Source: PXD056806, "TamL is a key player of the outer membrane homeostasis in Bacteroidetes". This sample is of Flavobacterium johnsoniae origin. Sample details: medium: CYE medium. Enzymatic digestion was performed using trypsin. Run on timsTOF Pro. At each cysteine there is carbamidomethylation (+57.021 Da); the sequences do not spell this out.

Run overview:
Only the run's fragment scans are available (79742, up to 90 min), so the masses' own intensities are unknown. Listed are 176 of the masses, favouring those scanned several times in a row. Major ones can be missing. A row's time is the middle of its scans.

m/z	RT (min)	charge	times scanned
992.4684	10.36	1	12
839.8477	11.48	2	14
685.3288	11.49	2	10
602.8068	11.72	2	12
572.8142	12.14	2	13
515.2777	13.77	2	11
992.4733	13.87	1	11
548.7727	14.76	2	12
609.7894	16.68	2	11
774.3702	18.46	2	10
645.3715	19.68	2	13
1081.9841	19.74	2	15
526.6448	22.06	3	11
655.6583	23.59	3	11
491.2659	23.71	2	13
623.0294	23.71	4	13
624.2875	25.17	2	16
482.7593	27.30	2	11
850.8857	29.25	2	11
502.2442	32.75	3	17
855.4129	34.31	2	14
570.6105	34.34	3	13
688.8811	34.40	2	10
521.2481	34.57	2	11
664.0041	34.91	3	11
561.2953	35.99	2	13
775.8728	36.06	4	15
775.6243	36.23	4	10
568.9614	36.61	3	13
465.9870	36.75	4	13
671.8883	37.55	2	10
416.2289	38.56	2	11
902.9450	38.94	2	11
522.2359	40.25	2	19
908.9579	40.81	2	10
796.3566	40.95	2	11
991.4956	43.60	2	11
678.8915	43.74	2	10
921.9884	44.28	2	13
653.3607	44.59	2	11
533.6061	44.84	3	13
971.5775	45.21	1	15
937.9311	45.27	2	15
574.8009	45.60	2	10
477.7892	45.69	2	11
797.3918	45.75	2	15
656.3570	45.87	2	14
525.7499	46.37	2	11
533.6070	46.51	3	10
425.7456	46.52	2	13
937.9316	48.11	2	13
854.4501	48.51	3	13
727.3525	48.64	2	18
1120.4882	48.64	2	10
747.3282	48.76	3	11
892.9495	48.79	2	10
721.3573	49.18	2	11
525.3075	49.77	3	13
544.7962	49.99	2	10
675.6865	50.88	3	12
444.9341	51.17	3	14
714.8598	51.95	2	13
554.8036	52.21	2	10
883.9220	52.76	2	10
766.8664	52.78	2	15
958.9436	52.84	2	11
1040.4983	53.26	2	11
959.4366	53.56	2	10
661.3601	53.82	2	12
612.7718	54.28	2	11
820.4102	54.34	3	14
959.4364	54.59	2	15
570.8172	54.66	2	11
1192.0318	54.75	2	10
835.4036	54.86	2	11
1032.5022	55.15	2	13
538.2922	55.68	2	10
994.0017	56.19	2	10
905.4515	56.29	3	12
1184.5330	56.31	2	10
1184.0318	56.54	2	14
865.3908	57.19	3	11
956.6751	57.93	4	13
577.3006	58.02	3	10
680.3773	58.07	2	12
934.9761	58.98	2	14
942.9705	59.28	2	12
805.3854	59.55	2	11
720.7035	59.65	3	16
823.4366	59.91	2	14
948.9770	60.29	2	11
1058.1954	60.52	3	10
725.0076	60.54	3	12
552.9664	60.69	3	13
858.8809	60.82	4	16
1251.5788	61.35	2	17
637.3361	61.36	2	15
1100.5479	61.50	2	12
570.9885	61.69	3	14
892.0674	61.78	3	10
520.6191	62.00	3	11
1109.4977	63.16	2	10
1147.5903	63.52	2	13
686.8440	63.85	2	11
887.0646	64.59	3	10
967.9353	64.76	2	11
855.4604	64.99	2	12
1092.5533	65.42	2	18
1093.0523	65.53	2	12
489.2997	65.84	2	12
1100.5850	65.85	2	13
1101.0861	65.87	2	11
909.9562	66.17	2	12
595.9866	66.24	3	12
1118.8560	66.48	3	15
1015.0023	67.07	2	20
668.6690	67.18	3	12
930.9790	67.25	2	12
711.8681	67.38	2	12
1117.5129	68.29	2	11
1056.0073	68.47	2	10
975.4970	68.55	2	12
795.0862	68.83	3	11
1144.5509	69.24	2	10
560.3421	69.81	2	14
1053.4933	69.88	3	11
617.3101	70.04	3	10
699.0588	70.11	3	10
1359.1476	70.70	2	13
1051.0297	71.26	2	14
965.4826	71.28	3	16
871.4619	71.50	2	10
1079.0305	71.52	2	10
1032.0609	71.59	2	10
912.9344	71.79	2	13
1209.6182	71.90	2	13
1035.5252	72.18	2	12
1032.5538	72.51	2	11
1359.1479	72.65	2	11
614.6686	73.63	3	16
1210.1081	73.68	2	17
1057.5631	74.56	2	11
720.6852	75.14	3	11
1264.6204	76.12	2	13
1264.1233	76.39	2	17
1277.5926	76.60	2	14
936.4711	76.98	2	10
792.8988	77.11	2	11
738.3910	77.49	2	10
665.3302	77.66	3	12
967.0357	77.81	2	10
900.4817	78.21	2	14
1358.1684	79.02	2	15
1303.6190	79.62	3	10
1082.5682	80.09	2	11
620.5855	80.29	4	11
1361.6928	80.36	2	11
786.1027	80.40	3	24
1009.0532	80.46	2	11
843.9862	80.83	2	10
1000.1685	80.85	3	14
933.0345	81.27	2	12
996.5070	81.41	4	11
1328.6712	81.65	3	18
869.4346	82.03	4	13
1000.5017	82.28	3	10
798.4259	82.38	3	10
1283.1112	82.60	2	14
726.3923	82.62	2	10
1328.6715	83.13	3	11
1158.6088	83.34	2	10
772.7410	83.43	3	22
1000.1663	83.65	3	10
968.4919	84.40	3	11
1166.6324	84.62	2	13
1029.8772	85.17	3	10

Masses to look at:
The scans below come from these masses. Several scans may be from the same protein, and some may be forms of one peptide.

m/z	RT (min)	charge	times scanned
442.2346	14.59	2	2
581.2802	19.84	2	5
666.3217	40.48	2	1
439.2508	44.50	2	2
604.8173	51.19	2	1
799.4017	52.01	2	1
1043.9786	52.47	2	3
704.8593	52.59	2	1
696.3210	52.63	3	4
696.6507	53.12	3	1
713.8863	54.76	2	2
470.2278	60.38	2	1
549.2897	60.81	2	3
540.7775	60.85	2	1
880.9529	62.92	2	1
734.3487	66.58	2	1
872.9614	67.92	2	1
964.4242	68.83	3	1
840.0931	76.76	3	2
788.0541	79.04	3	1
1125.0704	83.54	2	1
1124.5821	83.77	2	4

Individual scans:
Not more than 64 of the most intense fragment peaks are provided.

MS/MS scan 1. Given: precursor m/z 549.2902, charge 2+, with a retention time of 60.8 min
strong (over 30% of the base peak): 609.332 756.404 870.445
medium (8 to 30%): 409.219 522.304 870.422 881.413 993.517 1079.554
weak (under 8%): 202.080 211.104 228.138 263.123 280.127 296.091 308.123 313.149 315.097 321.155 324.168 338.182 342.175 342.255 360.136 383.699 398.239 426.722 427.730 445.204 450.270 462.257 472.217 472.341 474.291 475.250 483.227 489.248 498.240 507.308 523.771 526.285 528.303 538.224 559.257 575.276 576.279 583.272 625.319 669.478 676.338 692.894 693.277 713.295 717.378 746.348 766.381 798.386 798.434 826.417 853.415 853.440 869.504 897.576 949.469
Labelled peaks:
338.182,y(2)
409.219,y(3)
522.304,y(4)
609.332,y(5)
756.404,y(6)
870.445,y(7)
228.138,b(2)
342.175,b(3)
489.248,b(4)
576.279,b(5)
321.155,y(2)-17
853.415,y(7)-17
426.722,y(7)-18^2
211.104,b(2)-17
324.168,b(3)-18
472.217,b(4)-17
559.257,b(5)-17
Potential peptides: {"NLNFSIAYR": "near certain"}

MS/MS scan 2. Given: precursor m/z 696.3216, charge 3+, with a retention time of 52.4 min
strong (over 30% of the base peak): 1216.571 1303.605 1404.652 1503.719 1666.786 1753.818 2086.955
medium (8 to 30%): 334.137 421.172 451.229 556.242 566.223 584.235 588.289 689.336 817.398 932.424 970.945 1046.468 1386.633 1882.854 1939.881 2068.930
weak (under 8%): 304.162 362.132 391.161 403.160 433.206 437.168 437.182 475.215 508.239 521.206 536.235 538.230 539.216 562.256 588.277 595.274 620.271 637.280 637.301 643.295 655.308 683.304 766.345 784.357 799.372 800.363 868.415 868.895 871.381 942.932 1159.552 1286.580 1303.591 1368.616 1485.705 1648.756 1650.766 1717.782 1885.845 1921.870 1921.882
Labelled peaks:
304.162,y(2)
451.229,y(3)
588.289,y(4)
689.336,y(5)
817.398,y(6)
932.424,y(7)
1046.468,y(8)
1159.552,y(9)
1216.571,y(10)
1303.605,y(11)
1404.652,y(12)
1503.719,y(13)
1666.786,y(14)
1753.818,y(15)
1882.854,y(16)
1939.881,y(17)
334.137,b(3)
421.172,b(4)
584.235,b(5)
683.304,b(6)
784.357,b(7)
871.381,b(8)
800.363,y(6)-17
1286.580,y(11)-17
643.295,y(11)-18^2
1386.633,y(12)-18
1485.705,y(13)-18
868.895,y(15)-17^2
1921.870,y(17)-18
403.160,b(4)-18
566.223,b(5)-18
766.345,b(7)-18
556.242,a(5)
655.308,a(6)
2086.955,parent
437.168,int(GESY)
Potential peptides: {"FGESYVTSGINDQTHFER": "near certain"}

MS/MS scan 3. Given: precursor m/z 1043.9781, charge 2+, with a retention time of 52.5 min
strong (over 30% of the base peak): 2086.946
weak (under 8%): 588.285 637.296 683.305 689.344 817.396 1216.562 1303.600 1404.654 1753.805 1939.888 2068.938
Same neutral mass as scan 2, at another charge and at about the same time. The peaks in common include scan 2's y(4), y(5), y(6), y(10), y(11), y(12), y(15) and y(17).
Labelled peaks:
588.285,y(4)
689.344,y(5)
817.396,y(6)
1216.562,y(10)
1303.600,y(11)
1404.654,y(12)
1753.805,y(15)
1939.888,y(17)
683.305,b(6)
2086.946,parent
Potential peptides: {"FGESYVTSGINDQTHFER": "very likely"}

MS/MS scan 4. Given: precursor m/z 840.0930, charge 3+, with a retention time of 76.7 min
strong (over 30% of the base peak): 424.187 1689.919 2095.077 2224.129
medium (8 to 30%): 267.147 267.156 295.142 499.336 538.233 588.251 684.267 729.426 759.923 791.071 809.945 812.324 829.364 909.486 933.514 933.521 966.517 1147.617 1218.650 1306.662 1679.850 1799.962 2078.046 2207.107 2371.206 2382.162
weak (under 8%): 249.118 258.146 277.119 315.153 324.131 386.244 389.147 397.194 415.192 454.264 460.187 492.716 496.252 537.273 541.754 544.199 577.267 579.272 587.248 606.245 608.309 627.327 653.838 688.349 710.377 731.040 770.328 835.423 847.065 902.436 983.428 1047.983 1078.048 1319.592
Labelled peaks:
499.336,y(4)
729.426,y(6)
933.514,y(8)
1147.617,y(10)
1218.650,y(11)
809.945,y(15)^2
1689.919,y(16)
909.486,y(17)^2
966.517,y(18)^2
2095.077,y(19)
2224.129,y(20)
2371.206,y(21)
791.071,y(21)^3
295.142,b(2)
424.187,b(3)
587.248,b(4)
829.364,b(6)
1799.962,y(17)-18
2078.046,y(19)-17
2207.107,y(20)-17
684.267,b(5)-17
812.324,b(6)-17
983.428,b(8)-18
267.147,a(2)
258.146,int(SAV)
277.119,int(FE)
415.192,int(NQAT)
454.264,int(EPVK)
Potential peptides: {"FFEYNQATVLSAVDGFTEPVKR": "near certain"}

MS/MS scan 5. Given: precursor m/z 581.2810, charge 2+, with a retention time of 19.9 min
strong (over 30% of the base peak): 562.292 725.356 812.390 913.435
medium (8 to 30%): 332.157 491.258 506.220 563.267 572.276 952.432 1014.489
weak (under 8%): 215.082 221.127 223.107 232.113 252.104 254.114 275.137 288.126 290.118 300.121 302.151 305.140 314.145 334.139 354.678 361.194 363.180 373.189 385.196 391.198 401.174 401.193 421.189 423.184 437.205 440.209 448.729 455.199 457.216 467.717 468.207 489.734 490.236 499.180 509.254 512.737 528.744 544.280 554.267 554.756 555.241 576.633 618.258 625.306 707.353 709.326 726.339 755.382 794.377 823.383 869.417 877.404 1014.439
Labelled peaks:
491.258,y(4)
562.292,y(5)
725.356,y(6)
363.180,y(6)^2
812.390,y(7)
913.435,y(8)
457.216,y(8)^2
1014.489,y(9)
437.205,b(4)
373.189,y(3)-17
544.280,y(5)-18
707.353,y(6)-18
794.377,y(7)-18
332.157,b(3)-18
221.127,a(2)
572.276,parent-18^2
423.184,int(TSYA)
Potential peptides: {"FTTSYATTNR": "near certain"}

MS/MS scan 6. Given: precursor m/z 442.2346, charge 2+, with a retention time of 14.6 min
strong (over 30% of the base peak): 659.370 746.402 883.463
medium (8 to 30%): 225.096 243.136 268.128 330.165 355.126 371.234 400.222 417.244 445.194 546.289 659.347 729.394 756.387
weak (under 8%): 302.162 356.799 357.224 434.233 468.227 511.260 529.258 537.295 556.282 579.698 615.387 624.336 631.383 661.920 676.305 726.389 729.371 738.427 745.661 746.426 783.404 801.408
Labelled peaks:
417.244,y(3)
546.289,y(4)
659.370,y(5)
746.402,y(6)
225.096,b(2)
400.222,y(3)-17
529.258,y(4)-17
729.371,y(6)-17
883.463,parent
330.165,int(SLE)
Potential peptides: {"HSLELER": "near certain"}

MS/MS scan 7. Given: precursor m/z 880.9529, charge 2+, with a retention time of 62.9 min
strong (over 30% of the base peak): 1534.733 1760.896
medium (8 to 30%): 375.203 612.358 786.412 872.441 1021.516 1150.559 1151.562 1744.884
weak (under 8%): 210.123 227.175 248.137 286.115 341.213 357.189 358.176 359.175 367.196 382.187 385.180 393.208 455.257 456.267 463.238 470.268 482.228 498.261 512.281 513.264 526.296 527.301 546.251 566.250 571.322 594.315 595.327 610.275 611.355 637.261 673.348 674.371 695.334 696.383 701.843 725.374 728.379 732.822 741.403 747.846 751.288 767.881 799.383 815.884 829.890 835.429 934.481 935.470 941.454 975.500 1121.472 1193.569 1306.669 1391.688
Labelled peaks:
526.296,y(4)
934.481,y(7)
1021.516,y(8)
1150.559,y(9)
1534.733,y(13)
767.881,y(13)^2
227.175,b(2)
341.213,b(3)
455.257,b(4)
512.281,b(5)
611.355,b(6)
701.843,y(12)-18^2
815.884,y(14)-17^2
594.315,b(6)-17
799.383,b(14)-17^2
872.441,parent-17^2
1760.896,parent
286.115,int(NNG)
375.203,int(NFI)
Potential peptides: {"IINNGVESFNFIEHK": "near certain"}

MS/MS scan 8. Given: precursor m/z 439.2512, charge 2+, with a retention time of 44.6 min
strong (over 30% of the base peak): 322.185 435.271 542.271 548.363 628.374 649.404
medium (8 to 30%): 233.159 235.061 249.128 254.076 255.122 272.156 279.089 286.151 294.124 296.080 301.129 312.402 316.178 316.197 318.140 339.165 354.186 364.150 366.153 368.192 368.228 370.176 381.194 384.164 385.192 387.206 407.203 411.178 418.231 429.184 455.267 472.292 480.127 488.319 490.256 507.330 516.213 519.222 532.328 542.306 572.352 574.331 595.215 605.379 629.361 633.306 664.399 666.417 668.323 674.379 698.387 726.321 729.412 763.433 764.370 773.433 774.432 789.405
Labelled peaks:
322.185,y(2)
435.271,y(3)
548.363,y(4)
649.404,y(5)
763.433,y(6)
316.197,y(5)-18^2
Potential peptides: {"NNTLLFR": "near certain"}

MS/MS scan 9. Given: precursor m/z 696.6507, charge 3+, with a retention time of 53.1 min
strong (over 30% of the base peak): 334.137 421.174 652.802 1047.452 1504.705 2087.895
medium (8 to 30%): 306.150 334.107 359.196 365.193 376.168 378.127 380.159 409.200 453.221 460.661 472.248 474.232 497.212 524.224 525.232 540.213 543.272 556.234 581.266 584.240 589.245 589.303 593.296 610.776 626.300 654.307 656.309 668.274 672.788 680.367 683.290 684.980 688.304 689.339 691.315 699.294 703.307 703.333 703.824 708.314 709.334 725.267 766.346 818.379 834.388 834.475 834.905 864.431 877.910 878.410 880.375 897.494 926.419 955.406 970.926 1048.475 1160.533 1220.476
Against scan 2, this peptide measures about 0.99 Da heavier. Shared peaks include scan 2's b(3), b(4), b(5), b(6) and y(5). Shifted by that mass: scan 2's y(6) to 818.379, y(8) to 1047.452, y(9) to 1160.533, y(13) to 1504.705.
Labelled peaks:
689.339,y(5)
818.379,y(6)
1047.452,y(8)
524.224,y(8)^2
1160.533,y(9)
652.802,y(11)^2
703.333,y(12)^2
1504.705,y(13)
834.388,y(14)^2
877.910,y(15)^2
970.926,y(17)^2
334.137,b(3)
421.174,b(4)
584.240,b(5)
683.290,b(6)
766.346,b(7)-18
306.150,a(3)
359.196,int(TSGI)
Potential peptides: {"FGESYVTSGINDQ(deam)THFER": "very likely", "FGESYVTSGIN(deam)DQTHFER": "long shot"}
Positional isomers that this scan does not fully resolve.

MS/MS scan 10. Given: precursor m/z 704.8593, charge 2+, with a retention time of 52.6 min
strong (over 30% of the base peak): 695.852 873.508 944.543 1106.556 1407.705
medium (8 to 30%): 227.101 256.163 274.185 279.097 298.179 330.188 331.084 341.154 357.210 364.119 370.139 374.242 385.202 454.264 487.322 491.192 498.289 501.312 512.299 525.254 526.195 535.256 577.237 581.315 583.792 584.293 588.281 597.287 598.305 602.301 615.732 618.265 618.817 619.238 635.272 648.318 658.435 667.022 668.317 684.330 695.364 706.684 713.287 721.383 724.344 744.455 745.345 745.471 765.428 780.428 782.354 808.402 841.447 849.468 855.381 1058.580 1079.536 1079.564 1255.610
Labelled peaks:
374.242,y(3)
487.322,y(4)
744.455,y(7)
873.508,y(8)
944.543,y(9)
1058.580,y(10)
279.097,b(2)
357.210,y(3)-17
695.364,parent-18^2
695.852,parent-17^2
1407.705,parent
Potential peptides: {"YDANAESGIINIK via the M+1 peak": "near certain"}

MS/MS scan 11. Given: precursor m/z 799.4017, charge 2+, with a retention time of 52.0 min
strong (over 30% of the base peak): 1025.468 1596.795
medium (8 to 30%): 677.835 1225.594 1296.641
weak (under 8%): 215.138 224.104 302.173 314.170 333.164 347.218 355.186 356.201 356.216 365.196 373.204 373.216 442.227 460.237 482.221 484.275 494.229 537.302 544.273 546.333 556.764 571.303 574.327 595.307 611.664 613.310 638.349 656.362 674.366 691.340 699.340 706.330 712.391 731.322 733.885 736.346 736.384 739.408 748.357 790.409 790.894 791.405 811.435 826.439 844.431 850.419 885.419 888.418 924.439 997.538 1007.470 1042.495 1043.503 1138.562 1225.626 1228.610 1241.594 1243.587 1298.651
Labelled peaks:
736.346,y(5)
924.439,y(7)
1025.468,y(8)
1138.562,y(9)
1225.594,y(10)
613.310,y(10)^2
1296.641,y(11)
699.340,y(12)^2
302.173,b(3)
373.204,b(4)
460.237,b(5)
674.366,b(7)
1007.470,y(8)-18
442.227,b(5)-18
656.362,b(7)-18
844.431,b(9)-18
790.409,parent-18^2
790.894,parent-17^2
Potential peptides: {"SLTASITTSYNFHR": "near certain"}

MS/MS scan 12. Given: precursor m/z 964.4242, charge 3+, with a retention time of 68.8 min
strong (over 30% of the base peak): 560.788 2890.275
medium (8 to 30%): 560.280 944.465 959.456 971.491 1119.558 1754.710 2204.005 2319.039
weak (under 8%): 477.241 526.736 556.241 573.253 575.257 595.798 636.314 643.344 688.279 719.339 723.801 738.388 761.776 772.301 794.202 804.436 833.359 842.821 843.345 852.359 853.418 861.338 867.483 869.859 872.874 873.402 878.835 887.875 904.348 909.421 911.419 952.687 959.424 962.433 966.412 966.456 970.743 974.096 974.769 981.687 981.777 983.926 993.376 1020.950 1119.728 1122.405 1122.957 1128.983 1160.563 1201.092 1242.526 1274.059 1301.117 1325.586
Labelled peaks:
636.314,y(4)
909.421,y(7)
1119.558,y(9)
560.280,y(9)^2
595.798,y(10)^2
2204.005,y(18)
2319.039,y(19)
1274.059,y(21)^2
573.253,b(5)
688.279,b(6)
904.348,b(8)
772.301,b(7)-17
842.821,b(14)-17^2
1754.710,b(15)-18
Potential peptides: {"ENTDIDTDNYDKNYAPIGDTFWQR": "very likely"}

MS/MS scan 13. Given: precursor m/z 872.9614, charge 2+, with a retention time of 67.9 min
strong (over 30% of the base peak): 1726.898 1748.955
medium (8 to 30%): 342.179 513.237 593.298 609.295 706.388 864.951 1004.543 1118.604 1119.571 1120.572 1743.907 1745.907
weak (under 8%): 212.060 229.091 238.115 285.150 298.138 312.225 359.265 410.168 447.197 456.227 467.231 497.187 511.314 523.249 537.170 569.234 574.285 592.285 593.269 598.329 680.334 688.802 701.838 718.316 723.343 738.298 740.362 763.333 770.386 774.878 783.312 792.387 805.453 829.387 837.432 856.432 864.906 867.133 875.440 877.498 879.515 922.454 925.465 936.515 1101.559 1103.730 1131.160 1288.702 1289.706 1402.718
Labelled peaks:
593.298,y(7)
706.388,y(8)
805.453,y(9)
1004.543,y(12)
1118.604,y(13)
1288.702,y(15)
1402.718,y(16)
229.091,b(2)
342.179,b(3)
456.227,b(4)
513.237,b(5)
740.362,b(7)
1101.559,y(13)-17
609.295,b(6)-17
723.343,b(7)-17
922.454,b(10)-17
1743.907,parent
1289.706,y(15) M+1
Potential peptides: {"NNLNGLNGAAVLGGGFGAK via the M+1 peak": "near certain"}

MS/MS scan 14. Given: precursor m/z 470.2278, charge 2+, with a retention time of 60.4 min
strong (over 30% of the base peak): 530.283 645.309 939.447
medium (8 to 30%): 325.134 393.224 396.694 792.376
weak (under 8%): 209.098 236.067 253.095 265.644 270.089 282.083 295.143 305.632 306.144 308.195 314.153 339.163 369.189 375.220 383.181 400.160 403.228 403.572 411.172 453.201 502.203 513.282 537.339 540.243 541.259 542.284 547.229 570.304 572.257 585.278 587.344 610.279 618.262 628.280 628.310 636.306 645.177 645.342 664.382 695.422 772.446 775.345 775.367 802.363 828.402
Labelled peaks:
393.224,y(3)
530.283,y(4)
265.644,y(4)^2
645.309,y(5)
792.376,y(6)
396.694,y(6)^2
295.143,b(2)
547.229,b(4)
618.262,b(5)
628.280,y(5)-17
314.153,y(5)-18^2
775.345,y(6)-17
939.447,parent
400.160,int(FDH)
Potential peptides: {"FFDHAFR": "near certain"}

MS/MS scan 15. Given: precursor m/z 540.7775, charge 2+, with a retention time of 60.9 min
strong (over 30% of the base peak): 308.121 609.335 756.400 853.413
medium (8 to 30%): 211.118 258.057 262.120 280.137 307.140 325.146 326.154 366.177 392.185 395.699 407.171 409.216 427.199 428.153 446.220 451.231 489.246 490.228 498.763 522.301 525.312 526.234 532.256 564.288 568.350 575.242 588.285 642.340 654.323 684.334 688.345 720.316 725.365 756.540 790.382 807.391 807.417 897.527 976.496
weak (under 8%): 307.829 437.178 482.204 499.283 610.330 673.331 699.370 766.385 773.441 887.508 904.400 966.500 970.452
Relative to scan 1, the neutral mass is about 17.03 Da lighter. The peaks in common include scan 1's y(3), y(4), y(5) and y(6). Moved by the same mass: scan 1's b(3) to 325.146, y(7) to 853.413.
Labelled peaks:
409.216,y(3)
522.301,y(4)
609.335,y(5)
756.400,y(6)
853.413,y(7)
966.500,y(8)
325.146,b(3)
392.185,y(3)-17
307.140,b(3)-18
308.121,b(3)-17
654.323,b(6)-18
725.365,b(7)-18
532.256,parent-17^2
Potential peptides: {"NLN(-nh3)FSIAYR": "likely"}

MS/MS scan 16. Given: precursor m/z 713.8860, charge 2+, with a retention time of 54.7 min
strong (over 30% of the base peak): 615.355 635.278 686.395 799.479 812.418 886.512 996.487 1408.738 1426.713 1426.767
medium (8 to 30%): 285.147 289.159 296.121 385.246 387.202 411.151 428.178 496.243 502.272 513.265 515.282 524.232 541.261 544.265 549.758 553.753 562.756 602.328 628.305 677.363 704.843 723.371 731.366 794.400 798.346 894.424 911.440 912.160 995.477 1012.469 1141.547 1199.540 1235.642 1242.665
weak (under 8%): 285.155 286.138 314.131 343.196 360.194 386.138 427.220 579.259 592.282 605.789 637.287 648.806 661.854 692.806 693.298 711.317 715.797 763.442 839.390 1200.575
Labelled peaks:
502.272,y(4)
615.355,y(5)
686.395,y(6)
799.479,y(7)
886.512,y(8)
1242.665,y(11)
314.131,b(3)
428.178,b(4)
541.261,b(5)
812.418,b(8)
661.854,y(12)-17^2
296.121,b(3)-18
411.151,b(4)-17
524.232,b(5)-17
723.371,b(7)-18
794.400,b(8)-18
1235.642,b(12)-17
286.138,a(3)
513.265,a(5)
1426.767,parent
385.246,int(LSLA)
Potential peptides: {"SPENLSLALQQAR": "near certain"}

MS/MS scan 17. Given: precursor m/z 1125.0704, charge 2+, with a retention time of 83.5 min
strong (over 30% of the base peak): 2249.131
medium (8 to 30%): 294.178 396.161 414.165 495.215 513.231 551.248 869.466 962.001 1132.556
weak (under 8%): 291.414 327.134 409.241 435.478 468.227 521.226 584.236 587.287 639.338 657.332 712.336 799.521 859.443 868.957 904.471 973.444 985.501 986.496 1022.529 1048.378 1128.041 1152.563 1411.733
Labelled peaks:
985.501,y(8)
868.957,y(15)^2
962.001,y(17)^2
327.134,b(2)
414.165,b(3)
513.231,b(4)
1022.529,b(9)
1411.733,b(12)
396.161,b(3)-18
495.215,b(4)-18
2249.131,parent
409.241,int(PTPL)
639.338,int(PTPLTE)
869.466,y(15)^2 M+1
986.496,y(8) M+1
Potential peptides: {"YYSVPTPLTELFFNTTIN(deam)K": "toss-up", "YYSVPTPLTELFFN(deam)TTINK": "long shot"}
Positional isomers that this scan does not fully resolve.

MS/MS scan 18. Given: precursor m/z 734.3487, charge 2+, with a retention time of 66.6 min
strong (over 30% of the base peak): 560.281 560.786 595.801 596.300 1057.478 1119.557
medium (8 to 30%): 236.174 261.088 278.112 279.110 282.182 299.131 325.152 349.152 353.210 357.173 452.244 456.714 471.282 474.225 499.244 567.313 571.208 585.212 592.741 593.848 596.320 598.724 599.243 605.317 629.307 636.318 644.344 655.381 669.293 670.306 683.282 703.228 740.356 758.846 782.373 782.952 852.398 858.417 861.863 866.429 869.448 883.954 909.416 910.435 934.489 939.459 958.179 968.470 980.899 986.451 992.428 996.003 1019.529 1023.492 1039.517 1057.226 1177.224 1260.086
Against scan 12, this peptide measures about 1423.57 Da lighter. Shared peaks include that scan's y(4), y(7), y(9), y(9)^2 and y(10)^2.
Labelled peaks:
636.318,y(4)
852.398,y(6)
909.416,y(7)
1119.557,y(9)
560.281,y(9)^2
595.801,y(10)^2
278.112,b(2)
349.152,b(3)
261.088,b(2)-17
282.182,int(API)
560.786,y(9)^2 M+1
596.300,y(10)^2 M+1
Potential peptides: {"NYAPIGDTFWQR": "very likely"}

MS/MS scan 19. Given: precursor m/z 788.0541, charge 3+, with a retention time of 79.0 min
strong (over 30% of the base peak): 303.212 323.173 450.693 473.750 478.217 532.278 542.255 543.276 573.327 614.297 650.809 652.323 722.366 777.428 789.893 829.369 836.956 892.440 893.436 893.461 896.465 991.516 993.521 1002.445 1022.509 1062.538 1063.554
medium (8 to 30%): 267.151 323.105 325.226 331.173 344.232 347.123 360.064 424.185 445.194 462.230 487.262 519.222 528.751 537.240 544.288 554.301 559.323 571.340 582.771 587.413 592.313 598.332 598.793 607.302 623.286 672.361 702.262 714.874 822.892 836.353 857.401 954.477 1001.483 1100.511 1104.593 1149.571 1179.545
Relative to scan 4, the neutral mass is about 156.12 Da lighter. Recurring here: scan 4's b(3). Moved by the same mass: that scan's y(10) to 991.516 (y(9) here), y(11) to 1062.538 (y(10) here).
Labelled peaks:
573.327,y(5)
777.428,y(7)
892.440,y(8)
991.516,y(9)
1062.538,y(10)
1149.571,y(11)
424.185,b(3)
1100.511,b(9)
325.226,y(3)-18
487.262,y(9)-18^2
672.361,y(13)-18^2
267.151,a(2)
Potential peptides: {"FFEYNQATVLSAVDGFTEPVK": "very likely"}

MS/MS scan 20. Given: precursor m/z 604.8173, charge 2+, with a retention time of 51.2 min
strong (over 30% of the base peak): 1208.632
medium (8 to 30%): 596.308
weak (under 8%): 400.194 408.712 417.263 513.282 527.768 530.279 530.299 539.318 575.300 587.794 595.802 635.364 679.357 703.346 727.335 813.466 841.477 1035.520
Labelled peaks:
530.279,y(4)
417.263,b(3)
679.357,b(5)
408.712,b(6)^2
1035.520,y(8)-17
400.194,b(6)-17^2
596.308,parent-17^2
1208.632,parent
Potential peptides: {"RLFFDHAFR": "very likely"}

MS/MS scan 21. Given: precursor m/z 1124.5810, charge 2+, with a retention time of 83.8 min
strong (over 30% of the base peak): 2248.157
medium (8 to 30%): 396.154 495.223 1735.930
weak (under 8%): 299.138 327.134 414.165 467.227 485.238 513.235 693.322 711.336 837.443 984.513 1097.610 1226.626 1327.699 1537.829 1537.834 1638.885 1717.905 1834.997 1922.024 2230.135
Labelled peaks:
837.443,y(7)
984.513,y(8)
1097.610,y(9)
1226.626,y(10)
1327.699,y(11)
1537.829,y(13)
1638.885,y(14)
1735.930,y(15)
1834.997,y(16)
1922.024,y(17)
327.134,b(2)
414.165,b(3)
513.235,b(4)
711.336,b(6)
1717.905,y(15)-18
396.154,b(3)-18
495.223,b(4)-18
693.322,b(6)-18
299.138,a(2)
485.238,a(4)
2248.157,parent
Potential peptides: {"YYSVPTPLTELFFNTTINK": "near certain"}

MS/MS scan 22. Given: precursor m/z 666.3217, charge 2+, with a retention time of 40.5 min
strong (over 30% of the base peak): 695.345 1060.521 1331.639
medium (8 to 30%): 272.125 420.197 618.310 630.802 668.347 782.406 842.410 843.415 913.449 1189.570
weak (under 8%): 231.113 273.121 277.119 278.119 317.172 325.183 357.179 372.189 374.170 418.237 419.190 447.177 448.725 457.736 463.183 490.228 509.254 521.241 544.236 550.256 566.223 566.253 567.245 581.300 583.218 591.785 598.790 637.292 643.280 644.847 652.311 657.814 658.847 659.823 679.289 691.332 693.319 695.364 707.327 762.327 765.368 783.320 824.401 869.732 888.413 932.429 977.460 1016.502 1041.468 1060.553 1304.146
Labelled peaks:
418.237,y(3)
581.300,y(4)
695.345,y(5)
842.410,y(6)
913.449,y(7)
1060.521,y(8)
1189.570,y(9)
630.802,y(10)^2
272.125,b(3)
419.190,b(4)
490.228,b(5)
637.292,b(6)
824.401,y(6)-18
657.814,parent-17^2
1331.639,parent
Potential peptides: {"AAEFAFNYDRK": "near certain"}

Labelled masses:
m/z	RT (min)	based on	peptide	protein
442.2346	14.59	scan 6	HSLELER	TonB-dependent receptor (A5FAN6)
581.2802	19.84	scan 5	FTTSYATTNR	Porin (A5FIK3)
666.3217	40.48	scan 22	AAEFAFNYDRK	TonB-dependent receptor (A5FAN6)
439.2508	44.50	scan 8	NNTLLFR	TonB-dependent receptor (A5FAN6)
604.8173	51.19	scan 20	RLFFDHAFR	Porin (A5FIK3)
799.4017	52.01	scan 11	SLTASITTSYNFHR	TonB-dependent receptor (A5FAN6)
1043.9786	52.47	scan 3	FGESYVTSGINDQTHFER	Porin (A5FIK3)
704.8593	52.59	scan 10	YDANAESGIINIK via the M+1 peak	TonB-dependent receptor (A5FAN6)
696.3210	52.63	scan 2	FGESYVTSGINDQTHFER	Porin (A5FIK3)
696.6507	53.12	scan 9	FGESYVTSGINDQ(deam)THFER (site uncertain)	Porin (A5FIK3)
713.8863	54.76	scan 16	SPENLSLALQQAR	Amino acid permease-associated region (A5FI07)
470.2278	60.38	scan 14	FFDHAFR	Porin (A5FIK3)
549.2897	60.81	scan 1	NLNFSIAYR	Porin (A5FIK3)
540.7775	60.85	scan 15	NLN(-nh3)FSIAYR (uncertain)	Porin (A5FIK3), if the peptide is right
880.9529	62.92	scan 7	IINNGVESFNFIEHK	Candidate alpha-glycosyltransferase Glycosyltransferase family 4 (A5FN36)
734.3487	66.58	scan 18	NYAPIGDTFWQR	TonB-dependent receptor (A5FAN6)
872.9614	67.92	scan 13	NNLNGLNGAAVLGGGFGAK via the M+1 peak	TonB-dependent receptor (A5FAN6)
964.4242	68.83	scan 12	ENTDIDTDNYDKNYAPIGDTFWQR	TonB-dependent receptor (A5FAN6)
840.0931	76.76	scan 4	FFEYNQATVLSAVDGFTEPVKR	Porin (A5FIK3)
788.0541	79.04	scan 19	FFEYNQATVLSAVDGFTEPVK	Porin (A5FIK3)
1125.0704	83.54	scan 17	YYSVPTPLTELFFNTTIN(deam)K (only a guess)	Porin (A5FIK3), if the peptide is right
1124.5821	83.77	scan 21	YYSVPTPLTELFFNTTINK	Porin (A5FIK3)

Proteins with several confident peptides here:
- Scans 1, 2, 3, 4, 5, 9, 14, 19, 20 and 21: 8 peptides of Porin (Fjoh_1926, A5FIK3). These scans cover residues 131-149, 164-172, 192-201, 256-264 and 286-325 of its 657 residues. Scans 15 and 17 may belong here too.
- Scans 6, 8, 10, 11, 12, 13, 18 and 22: 8 peptides of TonB-dependent receptor (Fjoh_4726, A5FAN6). These scans cover residues 209-221, 225-243, 355-361, 364-374, 381-418 and 761-767 of its 803 residues.